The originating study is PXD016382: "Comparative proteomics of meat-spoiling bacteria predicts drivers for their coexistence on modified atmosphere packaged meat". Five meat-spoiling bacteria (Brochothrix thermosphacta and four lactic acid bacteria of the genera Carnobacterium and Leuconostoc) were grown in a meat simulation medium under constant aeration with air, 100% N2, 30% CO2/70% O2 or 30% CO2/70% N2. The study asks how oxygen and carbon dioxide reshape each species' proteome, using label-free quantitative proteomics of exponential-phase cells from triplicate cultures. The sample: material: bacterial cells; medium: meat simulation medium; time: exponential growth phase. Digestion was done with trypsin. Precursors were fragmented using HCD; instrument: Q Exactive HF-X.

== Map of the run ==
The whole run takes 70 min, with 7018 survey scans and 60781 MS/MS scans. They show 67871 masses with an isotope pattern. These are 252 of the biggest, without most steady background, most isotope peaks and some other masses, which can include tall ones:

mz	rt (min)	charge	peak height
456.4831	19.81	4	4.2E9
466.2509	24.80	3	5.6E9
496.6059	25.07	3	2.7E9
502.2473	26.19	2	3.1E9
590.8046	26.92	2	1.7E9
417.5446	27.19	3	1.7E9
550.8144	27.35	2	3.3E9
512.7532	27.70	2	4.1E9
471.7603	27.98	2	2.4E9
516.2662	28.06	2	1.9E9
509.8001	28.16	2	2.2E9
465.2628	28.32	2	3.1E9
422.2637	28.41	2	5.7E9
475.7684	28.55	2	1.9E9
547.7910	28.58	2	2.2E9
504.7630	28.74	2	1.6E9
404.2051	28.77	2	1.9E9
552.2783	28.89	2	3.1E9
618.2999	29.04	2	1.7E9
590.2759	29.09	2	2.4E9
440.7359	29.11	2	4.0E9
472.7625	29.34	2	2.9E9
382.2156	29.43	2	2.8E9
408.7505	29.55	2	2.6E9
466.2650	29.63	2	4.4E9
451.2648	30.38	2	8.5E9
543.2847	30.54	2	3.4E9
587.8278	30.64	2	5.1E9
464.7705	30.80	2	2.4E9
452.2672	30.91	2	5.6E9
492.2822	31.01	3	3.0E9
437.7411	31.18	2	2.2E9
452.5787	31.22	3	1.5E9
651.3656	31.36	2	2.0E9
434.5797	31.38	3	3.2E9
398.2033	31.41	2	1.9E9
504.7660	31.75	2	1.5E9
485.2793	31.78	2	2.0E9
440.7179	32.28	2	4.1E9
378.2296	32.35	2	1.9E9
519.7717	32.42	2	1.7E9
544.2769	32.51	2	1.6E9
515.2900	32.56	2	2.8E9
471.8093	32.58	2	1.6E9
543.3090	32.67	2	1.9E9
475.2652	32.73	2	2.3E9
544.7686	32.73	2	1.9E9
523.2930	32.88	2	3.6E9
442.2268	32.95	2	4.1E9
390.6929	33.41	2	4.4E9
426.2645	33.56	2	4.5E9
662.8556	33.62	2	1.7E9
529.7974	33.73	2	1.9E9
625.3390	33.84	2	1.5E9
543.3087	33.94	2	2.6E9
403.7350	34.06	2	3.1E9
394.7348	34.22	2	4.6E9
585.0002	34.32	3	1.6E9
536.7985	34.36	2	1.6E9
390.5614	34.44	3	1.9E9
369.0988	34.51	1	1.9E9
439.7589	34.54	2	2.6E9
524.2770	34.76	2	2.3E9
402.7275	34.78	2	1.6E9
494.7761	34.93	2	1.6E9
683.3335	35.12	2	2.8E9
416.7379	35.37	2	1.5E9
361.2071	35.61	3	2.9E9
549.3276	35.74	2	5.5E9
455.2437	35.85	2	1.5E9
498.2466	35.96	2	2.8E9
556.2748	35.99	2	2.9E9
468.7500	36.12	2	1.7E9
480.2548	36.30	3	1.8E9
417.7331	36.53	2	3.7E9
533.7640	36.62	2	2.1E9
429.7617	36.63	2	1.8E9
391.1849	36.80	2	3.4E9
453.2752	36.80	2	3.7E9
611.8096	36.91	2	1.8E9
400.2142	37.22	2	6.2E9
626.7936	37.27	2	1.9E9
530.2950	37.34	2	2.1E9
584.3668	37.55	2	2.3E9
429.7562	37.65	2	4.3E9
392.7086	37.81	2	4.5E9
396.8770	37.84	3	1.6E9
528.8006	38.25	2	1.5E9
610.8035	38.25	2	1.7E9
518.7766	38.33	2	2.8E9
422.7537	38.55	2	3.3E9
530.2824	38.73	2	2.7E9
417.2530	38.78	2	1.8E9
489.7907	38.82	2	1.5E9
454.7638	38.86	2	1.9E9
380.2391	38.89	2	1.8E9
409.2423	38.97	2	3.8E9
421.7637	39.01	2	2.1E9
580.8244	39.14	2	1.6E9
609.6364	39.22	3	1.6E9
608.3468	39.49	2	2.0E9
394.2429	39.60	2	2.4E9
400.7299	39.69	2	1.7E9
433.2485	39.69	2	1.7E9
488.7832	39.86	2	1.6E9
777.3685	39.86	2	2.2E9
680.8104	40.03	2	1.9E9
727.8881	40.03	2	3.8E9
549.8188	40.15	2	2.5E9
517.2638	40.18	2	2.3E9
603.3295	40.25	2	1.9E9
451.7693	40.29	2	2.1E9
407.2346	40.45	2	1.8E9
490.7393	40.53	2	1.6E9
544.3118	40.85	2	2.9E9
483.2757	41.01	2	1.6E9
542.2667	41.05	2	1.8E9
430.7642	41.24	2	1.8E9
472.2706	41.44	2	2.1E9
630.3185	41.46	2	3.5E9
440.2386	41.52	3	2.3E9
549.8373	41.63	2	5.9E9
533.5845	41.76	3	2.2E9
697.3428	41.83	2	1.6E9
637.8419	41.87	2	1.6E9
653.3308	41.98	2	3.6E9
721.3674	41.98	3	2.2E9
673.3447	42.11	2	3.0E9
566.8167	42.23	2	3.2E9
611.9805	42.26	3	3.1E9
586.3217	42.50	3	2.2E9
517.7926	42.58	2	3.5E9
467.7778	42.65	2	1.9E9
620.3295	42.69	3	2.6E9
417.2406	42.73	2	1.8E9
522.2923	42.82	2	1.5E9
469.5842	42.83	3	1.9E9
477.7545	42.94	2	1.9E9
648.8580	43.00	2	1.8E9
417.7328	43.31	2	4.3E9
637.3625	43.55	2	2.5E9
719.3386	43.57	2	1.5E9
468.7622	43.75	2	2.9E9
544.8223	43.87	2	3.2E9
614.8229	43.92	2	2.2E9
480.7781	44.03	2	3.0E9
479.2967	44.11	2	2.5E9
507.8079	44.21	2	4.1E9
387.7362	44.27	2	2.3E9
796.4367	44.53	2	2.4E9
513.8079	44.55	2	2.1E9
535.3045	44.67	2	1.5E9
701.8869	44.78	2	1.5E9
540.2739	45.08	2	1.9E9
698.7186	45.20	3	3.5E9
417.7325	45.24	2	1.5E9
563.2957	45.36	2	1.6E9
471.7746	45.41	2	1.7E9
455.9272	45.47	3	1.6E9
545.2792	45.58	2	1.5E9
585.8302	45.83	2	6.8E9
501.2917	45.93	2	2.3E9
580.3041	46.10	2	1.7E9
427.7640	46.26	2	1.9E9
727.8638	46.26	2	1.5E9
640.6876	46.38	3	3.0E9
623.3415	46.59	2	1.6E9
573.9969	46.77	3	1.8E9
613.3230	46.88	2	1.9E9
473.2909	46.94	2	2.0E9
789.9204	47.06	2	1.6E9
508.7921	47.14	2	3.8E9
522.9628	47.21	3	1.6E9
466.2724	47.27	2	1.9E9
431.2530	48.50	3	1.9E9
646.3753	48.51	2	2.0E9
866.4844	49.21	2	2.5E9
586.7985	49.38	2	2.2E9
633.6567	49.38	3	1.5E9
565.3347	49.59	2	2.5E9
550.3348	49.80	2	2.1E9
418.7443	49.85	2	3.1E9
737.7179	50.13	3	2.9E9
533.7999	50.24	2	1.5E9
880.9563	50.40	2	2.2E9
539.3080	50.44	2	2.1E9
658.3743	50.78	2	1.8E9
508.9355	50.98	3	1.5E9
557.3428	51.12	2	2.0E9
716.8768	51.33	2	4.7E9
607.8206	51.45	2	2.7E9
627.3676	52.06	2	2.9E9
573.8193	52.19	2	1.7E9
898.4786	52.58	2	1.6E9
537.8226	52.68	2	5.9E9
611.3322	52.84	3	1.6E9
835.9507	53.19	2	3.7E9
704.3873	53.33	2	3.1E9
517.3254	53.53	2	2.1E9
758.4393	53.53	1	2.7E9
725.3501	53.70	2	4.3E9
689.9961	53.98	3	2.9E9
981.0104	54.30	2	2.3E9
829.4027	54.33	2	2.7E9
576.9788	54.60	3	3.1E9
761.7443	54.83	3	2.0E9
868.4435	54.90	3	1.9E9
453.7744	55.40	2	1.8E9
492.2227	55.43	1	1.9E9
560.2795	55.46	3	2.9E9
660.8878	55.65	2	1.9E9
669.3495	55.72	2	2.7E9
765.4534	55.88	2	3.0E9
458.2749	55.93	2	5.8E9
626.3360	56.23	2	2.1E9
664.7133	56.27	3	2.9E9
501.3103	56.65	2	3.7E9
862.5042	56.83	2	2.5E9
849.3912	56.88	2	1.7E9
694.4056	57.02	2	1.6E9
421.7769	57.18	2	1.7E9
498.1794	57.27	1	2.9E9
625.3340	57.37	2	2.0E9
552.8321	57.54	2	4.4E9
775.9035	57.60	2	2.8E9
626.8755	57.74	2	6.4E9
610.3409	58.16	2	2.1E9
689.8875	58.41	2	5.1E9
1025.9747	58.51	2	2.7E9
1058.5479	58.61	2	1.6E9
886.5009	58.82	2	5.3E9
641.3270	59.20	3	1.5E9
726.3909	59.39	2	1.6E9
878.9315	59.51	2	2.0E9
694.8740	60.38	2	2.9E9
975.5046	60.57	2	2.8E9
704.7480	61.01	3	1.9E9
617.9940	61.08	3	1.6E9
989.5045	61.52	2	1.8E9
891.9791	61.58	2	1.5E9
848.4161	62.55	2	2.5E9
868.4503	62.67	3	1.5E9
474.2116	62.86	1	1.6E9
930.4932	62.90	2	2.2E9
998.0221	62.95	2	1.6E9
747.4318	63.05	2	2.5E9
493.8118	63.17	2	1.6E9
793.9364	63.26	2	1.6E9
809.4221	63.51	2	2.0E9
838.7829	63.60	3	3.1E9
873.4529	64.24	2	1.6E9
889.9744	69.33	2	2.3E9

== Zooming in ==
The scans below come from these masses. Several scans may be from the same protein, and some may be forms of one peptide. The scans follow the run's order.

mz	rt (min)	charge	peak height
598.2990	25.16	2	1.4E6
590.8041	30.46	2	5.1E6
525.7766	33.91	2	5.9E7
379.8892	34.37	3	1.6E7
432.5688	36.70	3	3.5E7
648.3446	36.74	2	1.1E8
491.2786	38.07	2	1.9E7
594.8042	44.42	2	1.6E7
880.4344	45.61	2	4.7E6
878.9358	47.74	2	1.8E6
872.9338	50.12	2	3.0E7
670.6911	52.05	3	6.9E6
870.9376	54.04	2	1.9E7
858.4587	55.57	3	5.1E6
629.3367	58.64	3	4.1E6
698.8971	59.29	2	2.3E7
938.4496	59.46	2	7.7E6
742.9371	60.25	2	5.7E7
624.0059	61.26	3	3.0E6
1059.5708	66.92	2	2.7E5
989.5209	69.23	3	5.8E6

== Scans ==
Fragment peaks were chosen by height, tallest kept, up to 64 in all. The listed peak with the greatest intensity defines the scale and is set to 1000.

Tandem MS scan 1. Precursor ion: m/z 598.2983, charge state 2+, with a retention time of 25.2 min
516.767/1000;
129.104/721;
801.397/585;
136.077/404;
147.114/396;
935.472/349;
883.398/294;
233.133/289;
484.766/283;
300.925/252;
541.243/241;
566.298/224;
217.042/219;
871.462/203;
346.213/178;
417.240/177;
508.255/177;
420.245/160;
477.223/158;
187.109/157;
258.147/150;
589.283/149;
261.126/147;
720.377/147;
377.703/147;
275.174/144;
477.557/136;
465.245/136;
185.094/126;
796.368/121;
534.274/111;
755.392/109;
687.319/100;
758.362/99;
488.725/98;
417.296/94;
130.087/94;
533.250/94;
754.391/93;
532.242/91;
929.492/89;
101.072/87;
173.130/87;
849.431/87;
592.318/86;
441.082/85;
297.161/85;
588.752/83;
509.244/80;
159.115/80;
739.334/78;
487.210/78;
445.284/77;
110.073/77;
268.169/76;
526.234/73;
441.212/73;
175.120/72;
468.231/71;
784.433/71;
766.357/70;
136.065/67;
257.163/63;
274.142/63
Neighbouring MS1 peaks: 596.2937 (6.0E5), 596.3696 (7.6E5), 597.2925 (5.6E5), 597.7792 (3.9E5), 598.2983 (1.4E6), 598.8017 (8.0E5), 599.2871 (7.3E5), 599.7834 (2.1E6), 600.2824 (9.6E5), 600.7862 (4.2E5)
Candidate: YPSQQM[Oxidation]VAQK
Confidence: 99%
Labelled peaks: y1 at 147.114, y2 at 275.174, y3 at 346.213, y4 at 445.284, y5 at 592.318, y6 at 720.377, y8 at 935.472, y9++ at 516.767, b2 at 261.126, y1-H2O at 129.104, y1-NH3 at 130.087, y2-H2O at 257.163, y2-NH3 at 258.147, y9-CH4SO++ at 484.766, y9-NH3++ at 508.255, b6-CH4SO at 687.319, a2 at 233.133, precursor-CH4SO++ at 566.298, internal PSQQ at 441.212, immonium Q at 101.072, immonium Y at 136.077

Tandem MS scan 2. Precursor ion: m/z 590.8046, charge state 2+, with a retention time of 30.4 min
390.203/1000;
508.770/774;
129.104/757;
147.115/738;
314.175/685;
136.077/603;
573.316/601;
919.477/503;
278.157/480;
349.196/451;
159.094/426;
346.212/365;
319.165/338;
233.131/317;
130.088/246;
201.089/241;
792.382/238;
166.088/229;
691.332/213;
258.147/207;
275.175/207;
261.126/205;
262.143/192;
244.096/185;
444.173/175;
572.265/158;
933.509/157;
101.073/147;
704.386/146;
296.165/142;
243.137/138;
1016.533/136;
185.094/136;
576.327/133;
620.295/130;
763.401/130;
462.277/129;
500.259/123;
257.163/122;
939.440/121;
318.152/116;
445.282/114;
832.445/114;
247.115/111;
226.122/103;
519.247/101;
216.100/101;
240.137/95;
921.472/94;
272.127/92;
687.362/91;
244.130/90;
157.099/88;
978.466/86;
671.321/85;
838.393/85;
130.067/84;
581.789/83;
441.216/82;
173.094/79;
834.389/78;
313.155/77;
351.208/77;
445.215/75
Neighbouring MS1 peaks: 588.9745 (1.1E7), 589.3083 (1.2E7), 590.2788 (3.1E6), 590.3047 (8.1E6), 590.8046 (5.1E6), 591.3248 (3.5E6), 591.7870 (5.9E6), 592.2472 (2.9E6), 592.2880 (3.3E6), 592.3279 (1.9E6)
Candidate: YPSQQMVAQK via the M+1 peak
Confidence: 99%
Labelled peaks: y1 at 147.115, y2 at 275.175, y3 at 346.212, y4 at 445.282, y5 at 576.327, y6 at 704.386, y7 at 832.445, y8 at 919.477, y9 at 1016.533, y9++ at 508.770, b2 at 261.126, b7 at 834.389, y1-H2O at 129.104, y1-NH3 at 130.088, y2-H2O at 257.163, y2-NH3 at 258.147, y6-NH3 at 687.362, y9-NH3++ at 500.259, a2 at 233.131, precursor-NH3++ at 581.789, internal PSQ at 313.155, internal PSQQ at 441.216, immonium Q at 101.073, immonium Y at 136.077

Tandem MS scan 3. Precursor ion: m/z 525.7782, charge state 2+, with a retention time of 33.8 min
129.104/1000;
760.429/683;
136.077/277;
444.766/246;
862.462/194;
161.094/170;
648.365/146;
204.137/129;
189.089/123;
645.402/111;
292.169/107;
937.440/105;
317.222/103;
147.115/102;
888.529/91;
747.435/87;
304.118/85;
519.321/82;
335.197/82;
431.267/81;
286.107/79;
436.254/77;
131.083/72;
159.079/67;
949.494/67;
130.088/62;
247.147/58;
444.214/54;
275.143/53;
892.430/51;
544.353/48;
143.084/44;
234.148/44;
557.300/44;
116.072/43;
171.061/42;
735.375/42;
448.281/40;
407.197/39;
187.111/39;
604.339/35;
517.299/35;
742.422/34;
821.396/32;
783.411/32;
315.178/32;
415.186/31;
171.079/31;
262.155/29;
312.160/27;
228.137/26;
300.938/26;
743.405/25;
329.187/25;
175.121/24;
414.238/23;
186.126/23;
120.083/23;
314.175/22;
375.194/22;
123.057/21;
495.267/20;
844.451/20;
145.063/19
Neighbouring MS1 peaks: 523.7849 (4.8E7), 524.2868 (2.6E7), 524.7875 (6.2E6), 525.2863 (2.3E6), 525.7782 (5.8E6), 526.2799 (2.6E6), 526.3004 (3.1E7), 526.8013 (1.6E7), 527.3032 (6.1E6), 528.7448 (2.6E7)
Candidate: TSDVEALTSK
Confidence: 99%
Labelled peaks: y1 at 147.115, y2 at 234.148, y3 at 335.197, y4 at 448.281, y5 at 519.321, y6 at 648.365, y7 at 747.435, y8 at 862.462, y9 at 949.494, b2 at 189.089, b3 at 304.118, y1-H2O at 129.104, y1-NH3 at 130.088, y8-H2O at 844.451, b2-H2O at 171.079, b3-H2O at 286.107, a2 at 161.094, internal EAL at 314.175, internal DVEA at 415.186
Likely co-fragmented peptide: YKDTLNLGK [z=2] - y2 at 204.137, b2 at 292.169, y3 at 317.222, b3 at 407.197, y4 at 431.267, y5 at 544.353, y6 at 645.402, b6 at 735.375, y7 at 760.429, y8 at 888.529

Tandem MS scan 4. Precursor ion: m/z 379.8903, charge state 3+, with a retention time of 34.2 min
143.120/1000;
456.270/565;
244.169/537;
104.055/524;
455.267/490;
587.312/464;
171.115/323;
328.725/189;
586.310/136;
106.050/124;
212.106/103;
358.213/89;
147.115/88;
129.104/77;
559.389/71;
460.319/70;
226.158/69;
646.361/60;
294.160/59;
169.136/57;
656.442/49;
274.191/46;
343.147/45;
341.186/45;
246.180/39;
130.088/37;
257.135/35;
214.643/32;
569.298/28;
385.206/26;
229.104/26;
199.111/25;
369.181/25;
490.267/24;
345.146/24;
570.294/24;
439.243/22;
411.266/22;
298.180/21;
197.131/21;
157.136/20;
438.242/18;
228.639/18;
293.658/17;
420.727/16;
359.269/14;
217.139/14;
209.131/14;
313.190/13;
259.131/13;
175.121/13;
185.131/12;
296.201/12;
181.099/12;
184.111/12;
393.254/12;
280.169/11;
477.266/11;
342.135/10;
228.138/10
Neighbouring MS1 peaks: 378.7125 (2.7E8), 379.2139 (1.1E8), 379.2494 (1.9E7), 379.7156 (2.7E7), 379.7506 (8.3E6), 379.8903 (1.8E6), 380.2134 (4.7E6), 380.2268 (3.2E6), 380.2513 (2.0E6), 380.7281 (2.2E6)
Candidate: LAIAPEDPRR
Confidence: 90%
Labelled peaks: y1 at 175.121, y3++ at 214.643, y6++ at 385.206, y7++ at 420.727, y8++ at 477.266, b2 at 185.131, a2 at 157.136

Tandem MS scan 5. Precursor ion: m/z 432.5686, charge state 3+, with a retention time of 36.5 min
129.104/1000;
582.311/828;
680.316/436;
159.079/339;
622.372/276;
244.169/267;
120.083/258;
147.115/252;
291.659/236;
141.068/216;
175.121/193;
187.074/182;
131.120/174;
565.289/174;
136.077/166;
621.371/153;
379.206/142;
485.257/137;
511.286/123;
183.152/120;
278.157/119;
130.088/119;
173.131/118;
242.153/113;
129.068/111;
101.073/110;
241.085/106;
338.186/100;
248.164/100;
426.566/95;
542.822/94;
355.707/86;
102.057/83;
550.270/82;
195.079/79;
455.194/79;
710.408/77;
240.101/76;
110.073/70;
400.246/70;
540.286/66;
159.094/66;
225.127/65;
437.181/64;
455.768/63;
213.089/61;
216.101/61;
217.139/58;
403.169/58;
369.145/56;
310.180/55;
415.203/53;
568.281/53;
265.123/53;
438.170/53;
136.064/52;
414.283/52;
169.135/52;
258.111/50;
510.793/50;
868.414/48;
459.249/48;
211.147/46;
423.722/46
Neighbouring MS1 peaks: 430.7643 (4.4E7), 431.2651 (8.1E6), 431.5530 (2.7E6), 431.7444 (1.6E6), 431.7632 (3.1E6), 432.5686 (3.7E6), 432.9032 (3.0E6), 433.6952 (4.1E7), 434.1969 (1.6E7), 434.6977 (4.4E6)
Candidate: QEQSLKPFYR
Confidence: 99%
Labelled peaks: y1 at 175.121, y2 at 338.186, y3 at 485.257, y4 at 582.311, y4++ at 291.659, y5 at 710.408, y5++ at 355.707, y7++ at 455.768, b2 at 258.111, y4-NH3 at 565.289, y8-H2O++ at 510.793, y8-NH3++ at 511.286, b2-H2O at 240.101, b2-NH3 at 241.085, b3-NH3 at 369.145, b4-H2O at 455.194, b5-H2O at 568.281, a1 at 101.073, precursor-H2O+++ at 426.566, immonium E at 102.057, immonium F at 120.083, immonium Y at 136.077

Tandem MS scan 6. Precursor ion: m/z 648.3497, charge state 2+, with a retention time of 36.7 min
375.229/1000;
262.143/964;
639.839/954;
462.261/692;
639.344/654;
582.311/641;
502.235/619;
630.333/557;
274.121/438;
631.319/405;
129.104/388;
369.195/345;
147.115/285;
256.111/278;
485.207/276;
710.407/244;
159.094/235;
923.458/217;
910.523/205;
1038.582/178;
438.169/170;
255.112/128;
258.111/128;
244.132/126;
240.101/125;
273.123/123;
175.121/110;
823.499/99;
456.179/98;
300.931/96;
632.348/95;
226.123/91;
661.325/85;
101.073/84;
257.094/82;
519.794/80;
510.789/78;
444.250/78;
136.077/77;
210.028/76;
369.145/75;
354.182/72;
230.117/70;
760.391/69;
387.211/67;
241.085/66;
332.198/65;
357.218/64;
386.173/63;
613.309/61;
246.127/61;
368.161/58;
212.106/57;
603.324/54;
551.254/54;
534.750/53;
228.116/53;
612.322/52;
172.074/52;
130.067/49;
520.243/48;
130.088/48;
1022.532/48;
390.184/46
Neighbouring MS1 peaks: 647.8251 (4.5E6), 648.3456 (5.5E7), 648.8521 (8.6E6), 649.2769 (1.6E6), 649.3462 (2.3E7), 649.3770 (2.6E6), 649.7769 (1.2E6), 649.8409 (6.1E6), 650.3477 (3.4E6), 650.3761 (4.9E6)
Same neutral mass as scan 5, at another charge and at about the same time. The peaks in common include scan 5's b2, y1, y4 and y5.
Candidate: QEQSLKPFYR
Confidence: 99%
Labelled peaks: y1 at 175.121, y4 at 582.311, y5 at 710.407, y6 at 823.499, y7 at 910.523, y8 at 1038.582, y8++ at 519.794, b2 at 258.111, b3 at 386.173, y8-H2O++ at 510.789, b2-H2O at 240.101, b2-NH3 at 241.085, b3-H2O at 368.161, b3-NH3 at 369.145, b4-NH3 at 456.179, a1 at 101.073, a2 at 230.117, precursor-H2O++ at 639.344, precursor-NH3++ at 639.839, immonium Y at 136.077
Likely co-fragmented peptide: GNTVYVDVDGQK [z=2] - y1 at 147.115, b2 at 172.074, b3 at 273.123, y3 at 332.198, y6 at 661.325, y7 at 760.391, y8 at 923.458, y9 at 1022.532

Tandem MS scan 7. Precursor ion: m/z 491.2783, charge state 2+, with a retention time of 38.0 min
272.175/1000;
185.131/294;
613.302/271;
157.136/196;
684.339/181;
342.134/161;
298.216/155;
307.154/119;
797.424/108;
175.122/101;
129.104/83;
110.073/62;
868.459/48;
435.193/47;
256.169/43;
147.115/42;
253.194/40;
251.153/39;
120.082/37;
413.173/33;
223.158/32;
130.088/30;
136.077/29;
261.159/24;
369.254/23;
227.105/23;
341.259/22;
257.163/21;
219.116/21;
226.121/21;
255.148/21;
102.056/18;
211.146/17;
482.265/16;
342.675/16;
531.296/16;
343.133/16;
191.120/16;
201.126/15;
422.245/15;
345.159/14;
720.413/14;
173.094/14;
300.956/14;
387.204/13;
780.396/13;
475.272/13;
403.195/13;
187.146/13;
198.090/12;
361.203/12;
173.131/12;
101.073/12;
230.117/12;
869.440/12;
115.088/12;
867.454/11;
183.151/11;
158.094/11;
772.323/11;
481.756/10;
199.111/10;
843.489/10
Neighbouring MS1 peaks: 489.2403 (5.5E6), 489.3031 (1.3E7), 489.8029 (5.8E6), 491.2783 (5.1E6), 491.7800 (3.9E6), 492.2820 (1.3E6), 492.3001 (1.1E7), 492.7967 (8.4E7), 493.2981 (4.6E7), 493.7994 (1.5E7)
Compared with scan 4, this peptide measures about 156.11 Da lighter. Recurring here: scan 4's b2 and y1. Moved by the same mass, divided by the ion's charge: that scan's y6++ to 307.154 (y5++ here), y7++ to 342.675 (y6++ here).
Candidate: LAIAPEDPR
Confidence: 99%
Labelled peaks: y1 at 175.122, y2 at 272.175, y3 at 387.204, y5 at 613.302, y5++ at 307.154, y6 at 684.339, y6++ at 342.675, y7 at 797.424, y8 at 868.459, b2 at 185.131, b3 at 298.216, b4 at 369.254, y1-NH3 at 158.094, y2-NH3 at 255.148, y7-NH3 at 780.396, a2 at 157.136, a4 at 341.259, internal PE-CO at 199.111, internal PE at 227.105, internal AIA at 256.169, internal PED at 342.134, internal APED at 413.173, immonium E at 102.056

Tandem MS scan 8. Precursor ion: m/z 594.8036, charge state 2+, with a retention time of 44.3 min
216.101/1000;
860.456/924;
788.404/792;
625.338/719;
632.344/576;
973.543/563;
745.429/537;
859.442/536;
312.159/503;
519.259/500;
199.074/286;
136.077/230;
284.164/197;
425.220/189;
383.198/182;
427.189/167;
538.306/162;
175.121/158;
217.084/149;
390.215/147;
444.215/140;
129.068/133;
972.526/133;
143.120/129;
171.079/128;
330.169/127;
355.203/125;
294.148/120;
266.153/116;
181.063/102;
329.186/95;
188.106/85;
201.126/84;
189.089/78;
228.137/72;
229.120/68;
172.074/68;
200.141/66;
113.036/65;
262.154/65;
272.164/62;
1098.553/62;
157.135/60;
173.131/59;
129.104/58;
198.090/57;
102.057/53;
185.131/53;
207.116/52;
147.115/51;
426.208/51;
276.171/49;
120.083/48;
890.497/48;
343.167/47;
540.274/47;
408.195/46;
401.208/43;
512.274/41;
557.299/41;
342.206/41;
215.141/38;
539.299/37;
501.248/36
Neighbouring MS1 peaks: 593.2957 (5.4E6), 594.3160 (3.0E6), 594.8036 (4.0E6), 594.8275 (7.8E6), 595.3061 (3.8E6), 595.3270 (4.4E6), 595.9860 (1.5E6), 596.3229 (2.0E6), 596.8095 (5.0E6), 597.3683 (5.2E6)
Candidate: ESLAYSIYSR
Confidence: 99%
Labelled peaks: y1 at 175.121, y2 at 262.154, y3 at 425.220, y4 at 538.306, y5 at 625.338, y6 at 788.404, y7 at 859.442, y8 at 972.526, b2 at 217.084, b3 at 330.169, b4 at 401.208, y3-NH3 at 408.195, b2-H2O at 199.074, b3-H2O at 312.159, b4-H2O at 383.198, a1 at 102.057, a2 at 189.089, internal SLA at 272.164, immonium Y at 136.077
Likely co-fragmented peptide: TNLDLIENTR [z=2] - b2 at 216.101, y2 at 276.171, b3 at 329.186, y3 at 390.215, b4 at 444.215, y4 at 519.259, b5 at 557.299, y5 at 632.344, y6 at 745.429, y7 at 860.456, y8 at 973.543

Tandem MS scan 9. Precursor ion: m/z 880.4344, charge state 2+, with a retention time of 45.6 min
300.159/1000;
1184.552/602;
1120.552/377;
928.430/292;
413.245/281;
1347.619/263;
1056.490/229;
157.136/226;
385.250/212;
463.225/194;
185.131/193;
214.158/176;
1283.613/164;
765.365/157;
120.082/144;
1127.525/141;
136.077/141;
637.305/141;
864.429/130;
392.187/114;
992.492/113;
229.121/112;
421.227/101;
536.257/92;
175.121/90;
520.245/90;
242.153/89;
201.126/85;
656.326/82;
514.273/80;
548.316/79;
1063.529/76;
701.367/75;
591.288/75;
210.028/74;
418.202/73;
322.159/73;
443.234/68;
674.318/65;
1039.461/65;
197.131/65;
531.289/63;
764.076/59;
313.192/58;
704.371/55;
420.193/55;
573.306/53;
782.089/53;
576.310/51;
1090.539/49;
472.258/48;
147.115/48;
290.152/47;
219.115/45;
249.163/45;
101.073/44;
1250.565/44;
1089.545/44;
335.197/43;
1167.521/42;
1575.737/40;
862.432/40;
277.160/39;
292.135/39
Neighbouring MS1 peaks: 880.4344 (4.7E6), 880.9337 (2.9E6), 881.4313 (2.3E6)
Candidate: AIDLYGAQYQTDVM[Oxidation]R
Confidence: 99%
Labelled peaks: y1 at 175.121, y2 at 322.159, y3 at 421.227, y4 at 536.257, y5 at 637.305, y6 at 765.365, y7 at 928.430, y8 at 1056.490, y9 at 1127.525, y10 at 1184.552, y11 at 1347.619, y11++ at 674.318, y13 at 1575.737, b2 at 185.131, b3 at 300.159, b4 at 413.245, b5 at 576.310, b7 at 704.371, y4-CH4SO at 472.258, y5-CH4SO at 573.306, y6-CH4SO at 701.367, y7-CH4SO at 864.429, y8-CH4SO at 992.492, y8-NH3 at 1039.461, y9-CH4SO at 1063.529, y10-CH4SO at 1120.552, y10-NH3 at 1167.521, y11-CH4SO at 1283.613, a2 at 157.136, a4 at 385.250, a5 at 548.316, internal ID-CO at 201.126, internal ID at 229.121, internal LY-CO at 249.163, internal LY at 277.160, internal QY at 292.135, internal DLY at 392.187, internal QYQ at 420.193, immonium Q at 101.073, immonium Y at 136.077

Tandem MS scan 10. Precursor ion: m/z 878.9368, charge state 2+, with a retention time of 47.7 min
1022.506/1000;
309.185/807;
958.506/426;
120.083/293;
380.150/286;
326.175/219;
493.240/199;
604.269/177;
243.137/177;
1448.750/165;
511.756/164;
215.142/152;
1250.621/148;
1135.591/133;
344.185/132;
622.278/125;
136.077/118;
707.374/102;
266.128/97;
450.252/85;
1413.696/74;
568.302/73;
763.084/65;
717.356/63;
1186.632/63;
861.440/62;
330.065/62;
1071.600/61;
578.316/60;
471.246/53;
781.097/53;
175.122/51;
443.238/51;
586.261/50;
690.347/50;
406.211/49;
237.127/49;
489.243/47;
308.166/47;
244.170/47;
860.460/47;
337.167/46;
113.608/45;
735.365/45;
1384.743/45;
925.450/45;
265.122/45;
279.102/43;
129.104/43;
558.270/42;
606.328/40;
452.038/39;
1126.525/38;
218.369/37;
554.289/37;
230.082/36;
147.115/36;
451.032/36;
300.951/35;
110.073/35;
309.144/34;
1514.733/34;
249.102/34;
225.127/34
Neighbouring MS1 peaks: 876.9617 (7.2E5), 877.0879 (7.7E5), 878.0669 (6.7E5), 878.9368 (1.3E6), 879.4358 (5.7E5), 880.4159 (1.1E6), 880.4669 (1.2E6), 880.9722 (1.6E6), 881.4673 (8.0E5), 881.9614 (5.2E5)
Candidate: ELTYDLPAM[Oxidation]TISSSGR
Confidence: 99%
Labelled peaks: y1 at 175.122, y4 at 406.211, y5 at 493.240, y6 at 606.328, y7 at 707.374, y9 at 925.450, y10 at 1022.506, y10++ at 511.756, y11 at 1135.591, y11++ at 568.302, y12 at 1250.621, y13 at 1413.696, y14 at 1514.733, b2 at 243.137, b3 at 344.185, b5 at 622.278, b6 at 735.365, y7-NH3 at 690.347, y10-CH4SO at 958.506, b2-H2O at 225.127, b3-H2O at 326.175, b4-H2O at 489.243, b5-H2O at 604.269, b6-H2O at 717.356, a2 at 215.142, internal TY-CO at 237.127, internal TY at 265.122, internal YD at 279.102, internal TYD at 380.150, immonium Y at 136.077

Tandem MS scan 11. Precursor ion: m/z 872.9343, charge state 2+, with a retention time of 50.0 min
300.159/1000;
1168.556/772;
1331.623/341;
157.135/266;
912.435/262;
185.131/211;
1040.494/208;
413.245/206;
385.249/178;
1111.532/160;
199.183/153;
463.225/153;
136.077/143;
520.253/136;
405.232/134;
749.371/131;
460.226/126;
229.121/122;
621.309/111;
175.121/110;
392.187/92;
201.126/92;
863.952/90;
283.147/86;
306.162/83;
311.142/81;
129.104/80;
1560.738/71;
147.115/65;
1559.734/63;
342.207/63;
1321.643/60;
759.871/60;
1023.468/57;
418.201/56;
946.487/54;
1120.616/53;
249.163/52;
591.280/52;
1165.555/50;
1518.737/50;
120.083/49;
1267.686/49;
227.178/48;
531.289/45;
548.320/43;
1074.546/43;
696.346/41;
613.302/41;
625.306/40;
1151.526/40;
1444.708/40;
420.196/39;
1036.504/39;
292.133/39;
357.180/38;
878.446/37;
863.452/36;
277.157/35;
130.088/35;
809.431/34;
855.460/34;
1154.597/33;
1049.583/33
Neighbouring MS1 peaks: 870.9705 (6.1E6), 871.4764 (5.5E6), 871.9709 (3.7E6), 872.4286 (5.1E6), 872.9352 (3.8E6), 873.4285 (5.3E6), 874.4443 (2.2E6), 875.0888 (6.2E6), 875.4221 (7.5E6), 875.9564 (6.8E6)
Candidate: AIDLYGAQYQTDVMR via the M+1 peak
Confidence: 99%
Labelled peaks: y1 at 175.121, y2 at 306.162, y3 at 405.232, y5 at 621.309, y6 at 749.371, y7 at 912.435, y8 at 1040.494, y9 at 1111.532, y10 at 1168.556, y11 at 1331.623, y12 at 1444.708, y13 at 1559.734, b2 at 185.131, b3 at 300.159, b4 at 413.245, y8-NH3 at 1023.468, y10-NH3 at 1151.526, a2 at 157.135, a4 at 385.249, internal ID-CO at 201.126, internal ID at 229.121, internal LY-CO at 249.163, internal LY at 277.157, internal QY at 292.133, internal IDL at 342.207, internal DLY at 392.187, internal QYQ at 420.196, immonium Y at 136.077, y13 isotope at 1560.738

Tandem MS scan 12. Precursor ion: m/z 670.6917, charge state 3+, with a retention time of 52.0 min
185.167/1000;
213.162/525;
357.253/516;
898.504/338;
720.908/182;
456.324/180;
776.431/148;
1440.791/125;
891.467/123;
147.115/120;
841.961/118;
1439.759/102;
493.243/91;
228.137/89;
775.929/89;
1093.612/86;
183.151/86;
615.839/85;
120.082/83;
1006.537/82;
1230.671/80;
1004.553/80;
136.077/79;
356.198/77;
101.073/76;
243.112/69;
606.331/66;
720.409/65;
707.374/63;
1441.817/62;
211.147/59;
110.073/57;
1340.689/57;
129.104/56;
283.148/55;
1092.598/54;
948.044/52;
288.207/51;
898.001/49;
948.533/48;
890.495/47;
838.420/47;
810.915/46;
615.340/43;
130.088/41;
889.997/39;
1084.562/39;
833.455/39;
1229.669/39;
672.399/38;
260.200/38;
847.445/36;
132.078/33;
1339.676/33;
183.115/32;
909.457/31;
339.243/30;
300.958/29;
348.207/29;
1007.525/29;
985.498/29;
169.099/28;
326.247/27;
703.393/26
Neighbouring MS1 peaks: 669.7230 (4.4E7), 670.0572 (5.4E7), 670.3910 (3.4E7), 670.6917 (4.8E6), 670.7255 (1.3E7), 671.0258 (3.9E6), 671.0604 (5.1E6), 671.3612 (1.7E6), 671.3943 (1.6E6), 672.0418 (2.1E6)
Relative to scan 10, the neutral mass is about 253.19 Da heavier. The peaks in common include scan 10's y5, y6 and y7.
Candidate: LRELTYDLPAMTISSSGR
Confidence: 90%
Labelled peaks: y5 at 493.243, y6 at 606.331, y7 at 707.374, y8 at 838.420, y9 at 909.457, b7 at 891.467, b8 at 1004.553, immonium Y at 136.077

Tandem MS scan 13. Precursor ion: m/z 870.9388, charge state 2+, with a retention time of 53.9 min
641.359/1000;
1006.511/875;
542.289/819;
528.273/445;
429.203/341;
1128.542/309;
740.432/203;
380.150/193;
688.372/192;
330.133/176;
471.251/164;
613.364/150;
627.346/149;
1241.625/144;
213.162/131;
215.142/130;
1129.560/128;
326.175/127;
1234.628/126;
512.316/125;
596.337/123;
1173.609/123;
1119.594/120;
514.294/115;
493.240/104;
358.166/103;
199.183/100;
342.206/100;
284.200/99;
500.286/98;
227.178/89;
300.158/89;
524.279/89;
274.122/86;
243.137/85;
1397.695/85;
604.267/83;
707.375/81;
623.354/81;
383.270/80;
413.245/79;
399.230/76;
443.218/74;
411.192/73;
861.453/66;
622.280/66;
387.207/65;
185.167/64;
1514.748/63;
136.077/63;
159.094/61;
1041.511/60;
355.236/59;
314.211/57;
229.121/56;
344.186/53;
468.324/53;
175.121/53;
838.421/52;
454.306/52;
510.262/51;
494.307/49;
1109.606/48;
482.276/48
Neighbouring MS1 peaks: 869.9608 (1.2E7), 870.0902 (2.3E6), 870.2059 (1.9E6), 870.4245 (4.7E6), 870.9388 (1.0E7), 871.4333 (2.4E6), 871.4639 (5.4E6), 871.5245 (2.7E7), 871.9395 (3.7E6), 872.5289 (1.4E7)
Against scan 10, the neutral mass is about 16.00 Da lighter. Recurring here: that scan's b2, b3, b5, y1, y5 and y7. Moved by the same mass: that scan's y10 to 1006.511, y11 to 1119.594, y12 to 1234.628, y13 to 1397.695.
Candidate: ELTYDLPAMTISSSGR
Confidence: 99%
Labelled peaks: y1 at 175.121, y5 at 493.240, y7 at 707.375, y8 at 838.421, y10 at 1006.511, y11 at 1119.594, y12 at 1234.628, y13 at 1397.695, b2 at 243.137, b3 at 344.186, b5 at 622.280, b3-H2O at 326.175, b5-H2O at 604.267, a2 at 215.142, internal TYD at 380.150, immonium Y at 136.077
Likely co-fragmented peptide: LVAVALPQGDM[Oxidation]ALNIAK [z=2] - b2 at 213.162, b3 at 284.200, b4 at 383.270, b5 at 454.306, y11 at 1173.609

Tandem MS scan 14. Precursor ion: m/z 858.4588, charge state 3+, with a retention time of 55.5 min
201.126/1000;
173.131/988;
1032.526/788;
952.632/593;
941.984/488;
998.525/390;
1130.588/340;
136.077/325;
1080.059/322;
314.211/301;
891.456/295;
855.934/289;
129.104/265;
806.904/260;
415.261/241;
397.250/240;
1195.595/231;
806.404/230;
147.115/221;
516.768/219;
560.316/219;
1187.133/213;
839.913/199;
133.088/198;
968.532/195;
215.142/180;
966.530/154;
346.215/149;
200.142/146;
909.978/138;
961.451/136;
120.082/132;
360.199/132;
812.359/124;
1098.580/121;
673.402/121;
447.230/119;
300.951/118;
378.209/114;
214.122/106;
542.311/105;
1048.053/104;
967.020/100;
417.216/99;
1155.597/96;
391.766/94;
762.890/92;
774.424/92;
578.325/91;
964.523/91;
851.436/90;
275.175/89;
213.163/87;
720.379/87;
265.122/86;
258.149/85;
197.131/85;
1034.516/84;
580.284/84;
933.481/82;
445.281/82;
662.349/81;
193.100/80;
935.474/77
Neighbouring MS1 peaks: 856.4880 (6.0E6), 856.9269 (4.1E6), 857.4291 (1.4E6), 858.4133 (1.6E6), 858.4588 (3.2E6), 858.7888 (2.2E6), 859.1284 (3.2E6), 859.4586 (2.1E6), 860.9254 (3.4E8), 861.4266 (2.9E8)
Against scan 1, the neutral mass is about 1377.77 Da heavier. Shared peaks include scan 1's y1, y2, y3, y4, y6, y8 and y9++.
Candidate: SLLTYLTAVSSNKYPSQQM[Oxidation]VAQK
Confidence: 99%
Labelled peaks: y1 at 147.115, y2 at 275.175, y3 at 346.215, y4 at 445.281, y6 at 720.379, y8 at 935.474, y9 at 1032.526, y9++ at 516.768, y10 at 1195.595, y11++ at 662.349, y13++ at 762.890, y14++ at 806.404, y15++ at 855.934, y16++ at 891.456, y17++ at 941.984, y18++ at 998.525, y19++ at 1080.059, y20++ at 1130.588, y21++ at 1187.133, b2 at 201.126, b3 at 314.211, b4 at 415.261, b5 at 578.325, y1-H2O at 129.104, y2-NH3 at 258.149, y9-CH4SO at 968.532, y17-CH4SO++ at 909.978, y18-CH4SO++ at 966.530, y19-CH4SO++ at 1048.053, y20-CH4SO++ at 1098.580, b4-H2O at 397.250, b5-H2O at 560.316, b6-H2O at 673.402, a2 at 173.131, internal LT-H2O at 197.131, internal LT at 215.142, internal TY at 265.122, internal LTY-H2O at 360.199, internal LTY at 378.209, internal SSNK at 417.216, immonium Y at 136.077, y14++ isotope at 806.904

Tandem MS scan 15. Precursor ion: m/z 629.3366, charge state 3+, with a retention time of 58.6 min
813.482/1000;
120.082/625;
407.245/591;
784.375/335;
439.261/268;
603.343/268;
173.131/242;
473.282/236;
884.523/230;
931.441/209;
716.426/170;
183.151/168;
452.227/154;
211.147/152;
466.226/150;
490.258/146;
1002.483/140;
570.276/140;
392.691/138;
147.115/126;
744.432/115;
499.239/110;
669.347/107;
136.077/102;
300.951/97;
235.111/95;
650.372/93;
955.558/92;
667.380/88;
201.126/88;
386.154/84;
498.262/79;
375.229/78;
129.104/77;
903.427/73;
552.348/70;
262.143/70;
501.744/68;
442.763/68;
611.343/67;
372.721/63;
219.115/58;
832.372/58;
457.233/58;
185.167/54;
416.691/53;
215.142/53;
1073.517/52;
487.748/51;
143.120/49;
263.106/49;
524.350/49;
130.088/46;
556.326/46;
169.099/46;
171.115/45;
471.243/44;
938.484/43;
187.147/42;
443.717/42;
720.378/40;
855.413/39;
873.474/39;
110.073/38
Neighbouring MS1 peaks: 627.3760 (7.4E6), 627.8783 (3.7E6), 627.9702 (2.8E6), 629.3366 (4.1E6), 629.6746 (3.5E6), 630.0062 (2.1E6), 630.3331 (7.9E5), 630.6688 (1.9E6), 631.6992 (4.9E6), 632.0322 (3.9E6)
Candidate: TM[Oxidation]HIAVDFAAPLLDIDK
Confidence: 99%
Labelled peaks: y1 at 147.115, y2 at 262.143, y3 at 375.229, y4 at 490.258, y5 at 603.343, y6 at 716.426, y7 at 813.482, y7++ at 407.245, y8 at 884.523, y8++ at 442.763, y9 at 955.558, b3 at 386.154, b4 at 499.239, b5 at 570.276, b6 at 669.347, b7 at 784.375, b7++ at 392.691, b8 at 931.441, b8++ at 466.226, b9 at 1002.483, b9++ at 501.744, b10 at 1073.517, y1-H2O at 129.104, y1-NH3 at 130.088, b7-CH4SO at 720.378, b9-CH4SO at 938.484, a4 at 471.243, internal AV-CO at 143.120, internal AP at 169.099, internal AV at 171.115, internal PL-CO at 183.151, internal PL at 211.147, internal FA at 219.115, internal DF-CO at 235.111, internal DF at 263.106, internal PLLD at 439.261, internal LDID at 457.233, internal PLLDI at 552.348, immonium H at 110.073, immonium F at 120.082

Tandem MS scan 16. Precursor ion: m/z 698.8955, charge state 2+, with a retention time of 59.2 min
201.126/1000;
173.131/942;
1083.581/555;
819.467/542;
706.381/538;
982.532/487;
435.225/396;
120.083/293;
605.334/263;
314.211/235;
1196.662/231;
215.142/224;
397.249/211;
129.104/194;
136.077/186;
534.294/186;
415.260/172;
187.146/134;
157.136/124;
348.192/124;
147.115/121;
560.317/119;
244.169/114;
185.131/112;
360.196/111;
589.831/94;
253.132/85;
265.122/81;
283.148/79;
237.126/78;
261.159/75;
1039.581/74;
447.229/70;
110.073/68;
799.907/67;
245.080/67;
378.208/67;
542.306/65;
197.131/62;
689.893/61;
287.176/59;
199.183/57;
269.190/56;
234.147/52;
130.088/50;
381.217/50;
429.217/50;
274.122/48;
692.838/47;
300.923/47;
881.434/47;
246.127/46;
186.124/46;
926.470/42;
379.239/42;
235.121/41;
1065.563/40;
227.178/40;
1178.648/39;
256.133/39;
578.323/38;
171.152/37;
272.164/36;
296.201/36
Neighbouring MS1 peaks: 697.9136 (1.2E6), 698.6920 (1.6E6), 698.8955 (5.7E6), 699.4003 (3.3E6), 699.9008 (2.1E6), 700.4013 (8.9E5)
Relative to scan 14, the neutral mass is about 1176.58 Da lighter. The peaks in common include scan 14's b2, b3, b4, b5 and y1.
Candidate: SLLTYLTAVSSNK
Confidence: 99%
Labelled peaks: y1 at 147.115, y2 at 261.159, y3 at 348.192, y4 at 435.225, y5 at 534.294, y6 at 605.334, y7 at 706.381, y8 at 819.467, y9 at 982.532, y10 at 1083.581, y11 at 1196.662, b2 at 201.126, b3 at 314.211, b4 at 415.260, b5 at 578.323, y1-H2O at 129.104, y1-NH3 at 130.088, y10-H2O at 1065.563, y11-H2O at 1178.648, y11-H2O++ at 589.831, b3-H2O at 296.201, b4-H2O at 397.249, b5-H2O at 560.317, a2 at 173.131, precursor-H2O++ at 689.893, internal LT-CO at 187.146, internal LT-H2O at 197.131, internal LL-CO at 199.183, internal LT at 215.142, internal LL at 227.178, internal TY-CO at 237.126, internal TY at 265.122, internal TAV at 272.164, internal LTY-H2O at 360.196, internal LTY at 378.208, immonium Y at 136.077

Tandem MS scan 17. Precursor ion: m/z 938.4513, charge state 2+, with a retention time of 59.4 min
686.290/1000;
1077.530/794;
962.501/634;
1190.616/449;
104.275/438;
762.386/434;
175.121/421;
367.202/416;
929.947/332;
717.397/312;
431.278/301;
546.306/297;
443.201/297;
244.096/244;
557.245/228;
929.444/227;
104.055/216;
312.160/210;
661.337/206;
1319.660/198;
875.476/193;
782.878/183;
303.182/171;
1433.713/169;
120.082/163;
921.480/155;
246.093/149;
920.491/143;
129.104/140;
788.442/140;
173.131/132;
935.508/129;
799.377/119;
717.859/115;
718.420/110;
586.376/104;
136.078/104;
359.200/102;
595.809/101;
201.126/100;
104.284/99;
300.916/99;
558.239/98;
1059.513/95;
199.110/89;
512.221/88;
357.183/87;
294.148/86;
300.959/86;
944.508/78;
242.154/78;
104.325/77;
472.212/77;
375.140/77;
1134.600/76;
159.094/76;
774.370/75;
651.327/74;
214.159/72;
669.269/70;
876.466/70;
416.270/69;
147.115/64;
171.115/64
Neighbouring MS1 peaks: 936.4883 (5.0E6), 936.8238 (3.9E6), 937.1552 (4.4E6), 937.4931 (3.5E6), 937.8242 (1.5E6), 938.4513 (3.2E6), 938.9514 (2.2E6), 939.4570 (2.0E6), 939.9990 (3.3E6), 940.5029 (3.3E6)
Candidate: [Gln->pyro-Glu]-QSLMNELDSLTDDKQR
Confidence: 99%
Labelled peaks: y1 at 175.121, y2 at 303.182, y3 at 431.278, y4 at 546.306, y5 at 661.337, y6 at 762.386, y7 at 875.476, y8 at 962.501, y9 at 1077.530, y10 at 1190.616, y10++ at 595.809, y11 at 1319.660, y12 at 1433.713, y13++ at 782.878, b3 at 312.160, b4 at 443.201, b5 at 557.245, b6 at 686.290, b7 at 799.377, y9-H2O at 1059.513, y11-H2O++ at 651.327, y13-NH3++ at 774.370, b3-H2O at 294.148, b6-NH3 at 669.269, precursor-H2O++ at 929.444, precursor-NH3++ at 929.947, internal SL-CO at 173.131, internal SL at 201.126, internal NE at 244.096, internal MN at 246.093, internal NEL at 357.183, internal MNE at 375.140, internal NELD at 472.212, immonium M at 104.055

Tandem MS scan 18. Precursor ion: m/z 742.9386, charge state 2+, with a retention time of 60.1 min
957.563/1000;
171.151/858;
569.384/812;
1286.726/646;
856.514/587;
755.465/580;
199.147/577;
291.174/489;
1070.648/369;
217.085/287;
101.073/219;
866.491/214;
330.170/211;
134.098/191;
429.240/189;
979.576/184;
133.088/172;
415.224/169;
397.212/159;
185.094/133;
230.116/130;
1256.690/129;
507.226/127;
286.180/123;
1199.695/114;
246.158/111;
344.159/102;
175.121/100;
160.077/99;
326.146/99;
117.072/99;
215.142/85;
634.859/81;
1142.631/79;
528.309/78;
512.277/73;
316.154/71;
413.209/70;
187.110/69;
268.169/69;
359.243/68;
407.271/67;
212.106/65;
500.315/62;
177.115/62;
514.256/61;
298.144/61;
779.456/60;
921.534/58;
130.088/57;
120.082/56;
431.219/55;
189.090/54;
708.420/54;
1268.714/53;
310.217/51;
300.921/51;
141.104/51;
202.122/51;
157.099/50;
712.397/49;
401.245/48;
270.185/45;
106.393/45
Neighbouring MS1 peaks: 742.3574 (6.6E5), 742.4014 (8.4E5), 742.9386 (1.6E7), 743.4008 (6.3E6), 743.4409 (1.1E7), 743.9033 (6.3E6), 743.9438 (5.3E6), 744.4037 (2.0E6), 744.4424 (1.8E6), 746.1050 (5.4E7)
Candidate: VVSELTTWPLLAR
Confidence: 99%
Labelled peaks: y1 at 175.121, y2 at 246.158, y3 at 359.243, y5 at 569.384, y6 at 755.465, y7 at 856.514, y8 at 957.563, y9 at 1070.648, y10 at 1199.695, y11 at 1286.726, b2 at 199.147, b3 at 286.180, b4 at 415.224, b5 at 528.309, y11-H2O at 1268.714, y11-H2O++ at 634.859, b3-H2O at 268.169, b4-H2O at 397.212, b7-H2O at 712.397, a2 at 171.151, a5 at 500.315, internal VS at 187.110, internal SE-CO at 189.090, internal LT at 215.142, internal SE at 217.085, internal VSE-H2O at 298.144, internal VSE at 316.154, internal SEL at 330.170, internal VSEL at 429.240, internal SELT at 431.219

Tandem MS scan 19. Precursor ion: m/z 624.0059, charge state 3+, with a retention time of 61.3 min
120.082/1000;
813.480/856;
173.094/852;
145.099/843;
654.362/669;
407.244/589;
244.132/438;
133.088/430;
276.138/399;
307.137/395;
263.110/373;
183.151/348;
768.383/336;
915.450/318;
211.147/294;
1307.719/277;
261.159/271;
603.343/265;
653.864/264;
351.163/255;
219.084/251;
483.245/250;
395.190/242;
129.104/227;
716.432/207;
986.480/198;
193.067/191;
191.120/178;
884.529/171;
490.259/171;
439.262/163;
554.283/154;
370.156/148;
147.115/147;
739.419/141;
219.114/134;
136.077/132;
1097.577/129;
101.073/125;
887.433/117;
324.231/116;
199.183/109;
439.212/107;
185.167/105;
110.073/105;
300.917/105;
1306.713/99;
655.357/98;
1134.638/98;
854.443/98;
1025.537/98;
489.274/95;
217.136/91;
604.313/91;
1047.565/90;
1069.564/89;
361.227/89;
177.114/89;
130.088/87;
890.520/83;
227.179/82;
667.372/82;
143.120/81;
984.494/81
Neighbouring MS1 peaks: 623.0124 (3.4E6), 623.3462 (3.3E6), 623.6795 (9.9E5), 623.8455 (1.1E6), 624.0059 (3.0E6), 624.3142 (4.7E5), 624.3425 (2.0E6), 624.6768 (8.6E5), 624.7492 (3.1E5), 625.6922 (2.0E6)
Against scan 15, this peptide measures about 15.99 Da lighter. Recurring here: that scan's y1, y4, y5, y6, y7, y7++ and y8. Shifted by that mass: that scan's b3 to 370.156, b4 to 483.245, b5 to 554.283, b7 to 768.383, b8 to 915.450.
Candidate: TMHIAVDFAAPLLDIDK
Confidence: 99%
Labelled peaks: y1 at 147.115, y4 at 490.259, y5 at 603.343, y6 at 716.432, y7 at 813.480, y7++ at 407.244, y8 at 884.529, b3 at 370.156, b4 at 483.245, b5 at 554.283, b7 at 768.383, b8 at 915.450, b9 at 986.480, y1-H2O at 129.104, y1-NH3 at 130.088, y2-H2O at 244.132, internal PLL at 324.231, internal PLLD at 439.262, internal PLLDID at 667.372, immonium H at 110.073, immonium F at 120.082

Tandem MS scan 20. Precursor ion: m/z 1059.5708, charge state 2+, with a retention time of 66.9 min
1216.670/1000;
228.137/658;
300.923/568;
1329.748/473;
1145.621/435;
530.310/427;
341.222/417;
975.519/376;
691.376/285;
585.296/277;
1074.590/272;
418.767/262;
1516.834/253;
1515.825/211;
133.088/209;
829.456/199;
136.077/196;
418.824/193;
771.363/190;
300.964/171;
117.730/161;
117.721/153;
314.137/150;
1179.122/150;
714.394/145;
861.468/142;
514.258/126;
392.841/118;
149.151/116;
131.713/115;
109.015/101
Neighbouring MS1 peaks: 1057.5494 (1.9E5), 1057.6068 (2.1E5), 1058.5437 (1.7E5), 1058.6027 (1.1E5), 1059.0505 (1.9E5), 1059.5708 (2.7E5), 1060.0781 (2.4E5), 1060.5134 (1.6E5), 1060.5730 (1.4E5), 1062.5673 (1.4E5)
Candidate: ETTVTAWIAAVNAVTSADVAK
Confidence: 90%
Labelled peaks: y7 at 691.376, y9 at 861.468, y10 at 975.519, y11 at 1074.590, y12 at 1145.621, y13 at 1216.670, y14 at 1329.748, y15 at 1515.825, b3-H2O at 314.137, b5-H2O at 514.258, b6-H2O at 585.296, b7-H2O at 771.363, y15 isotope at 1516.834

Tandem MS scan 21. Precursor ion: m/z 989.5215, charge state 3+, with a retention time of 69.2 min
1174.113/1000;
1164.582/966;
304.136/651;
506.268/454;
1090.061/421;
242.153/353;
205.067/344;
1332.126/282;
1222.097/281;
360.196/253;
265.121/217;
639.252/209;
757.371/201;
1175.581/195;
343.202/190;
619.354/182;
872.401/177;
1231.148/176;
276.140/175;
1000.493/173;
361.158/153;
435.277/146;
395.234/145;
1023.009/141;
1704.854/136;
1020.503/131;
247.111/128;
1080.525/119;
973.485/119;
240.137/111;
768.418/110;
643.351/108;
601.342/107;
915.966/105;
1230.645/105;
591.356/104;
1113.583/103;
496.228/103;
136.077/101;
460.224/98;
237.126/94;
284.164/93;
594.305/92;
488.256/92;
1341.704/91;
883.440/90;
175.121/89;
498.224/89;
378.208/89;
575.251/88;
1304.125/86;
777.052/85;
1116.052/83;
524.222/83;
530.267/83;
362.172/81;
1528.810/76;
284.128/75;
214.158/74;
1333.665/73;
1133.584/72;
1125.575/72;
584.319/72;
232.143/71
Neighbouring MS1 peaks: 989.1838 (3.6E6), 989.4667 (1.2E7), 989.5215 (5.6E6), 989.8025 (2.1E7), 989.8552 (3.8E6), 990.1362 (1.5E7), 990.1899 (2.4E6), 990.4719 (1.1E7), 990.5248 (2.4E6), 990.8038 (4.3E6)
Candidate: YTLQIPAPTYIGAENSLLHDAFDFLR via the M+1 peak
Confidence: 99%
Labelled peaks: y1 at 175.121, y3 at 435.277, y6 at 768.418, y7 at 883.440, y8 at 1020.503, y9 at 1133.584, y15 at 1704.854, y19++ at 1090.061, y20++ at 1125.575, y21++ at 1174.113, y22++ at 1230.645, b2 at 265.121, b3 at 378.208, b4 at 506.268, b5 at 619.354, b2-H2O at 247.111, b3-H2O at 360.196, b4-H2O at 488.256, b5-H2O at 601.342, a2 at 237.126, a5 at 591.356, internal IGA at 242.153, internal TLQ at 343.202, internal PAPTY at 530.267, internal PAPTYI at 643.351, immonium Y at 136.077, y22++ isotope at 1231.148

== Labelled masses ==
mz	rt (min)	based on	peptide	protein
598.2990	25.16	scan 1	YPSQQM[Oxidation]VAQK	Insulinase family protein (A0AB35FYN2)
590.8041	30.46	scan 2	YPSQQMVAQK via the M+1 peak	Insulinase family protein (A0AB35FYN2)
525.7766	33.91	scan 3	TSDVEALTSK	Insulinase family protein (A0AB35FYN2)
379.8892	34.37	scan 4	LAIAPEDPRR	Insulinase family protein (A0AB35FYN2)
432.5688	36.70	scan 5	QEQSLKPFYR	Insulinase family protein (A0AB35FYN2)
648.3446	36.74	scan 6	QEQSLKPFYR	Insulinase family protein (A0AB35FYN2)
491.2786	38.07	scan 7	LAIAPEDPR	Insulinase family protein (A0AB35FYN2)
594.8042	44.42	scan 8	ESLAYSIYSR	Insulinase family protein (A0AB35FYN2)
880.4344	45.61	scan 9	AIDLYGAQYQTDVM[Oxidation]R	Insulinase family protein (A0AB35FYN2)
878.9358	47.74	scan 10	ELTYDLPAM[Oxidation]TISSSGR	Insulinase family protein (A0AB35FYN2)
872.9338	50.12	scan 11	AIDLYGAQYQTDVMR via the M+1 peak	Insulinase family protein (A0AB35FYN2)
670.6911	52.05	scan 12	LRELTYDLPAMTISSSGR	Insulinase family protein (A0AB35FYN2)
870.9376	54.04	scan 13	ELTYDLPAMTISSSGR	Insulinase family protein (A0AB35FYN2)
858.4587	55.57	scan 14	SLLTYLTAVSSNKYPSQQM[Oxidation]VAQK	Insulinase family protein (A0AB35FYN2)
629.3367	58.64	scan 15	TM[Oxidation]HIAVDFAAPLLDIDK	Insulinase family protein (A0AB35FYN2)
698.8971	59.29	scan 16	SLLTYLTAVSSNK	Insulinase family protein (A0AB35FYN2)
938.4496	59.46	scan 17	[Gln->pyro-Glu]-QSLMNELDSLTDDKQR	Insulinase family protein (A0AB35FYN2)
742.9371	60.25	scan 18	VVSELTTWPLLAR	Insulinase family protein (A0AB35FYN2)
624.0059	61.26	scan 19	TMHIAVDFAAPLLDIDK	Insulinase family protein (A0AB35FYN2)
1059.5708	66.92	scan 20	ETTVTAWIAAVNAVTSADVAK	Insulinase family protein (A0AB35FYN2)
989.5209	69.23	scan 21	YTLQIPAPTYIGAENSLLHDAFDFLR via the M+1 peak	Insulinase family protein (A0AB35FYN2)

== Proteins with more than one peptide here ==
- Scans 1, 2, 3, 4, 5, 6, 7, 8, 9, 10, 11, 12, 13, 14, 15, 16, 17, 18, 19, 20 and 21: 16 peptides of Insulinase family protein (KII88_03205, A0AB35FYN2). These scans cover residues 22-38, 43-80, 89-114, 137-152, 158-185, 213-235, 263-272, 298-307 and 384-404 of its 423 residues.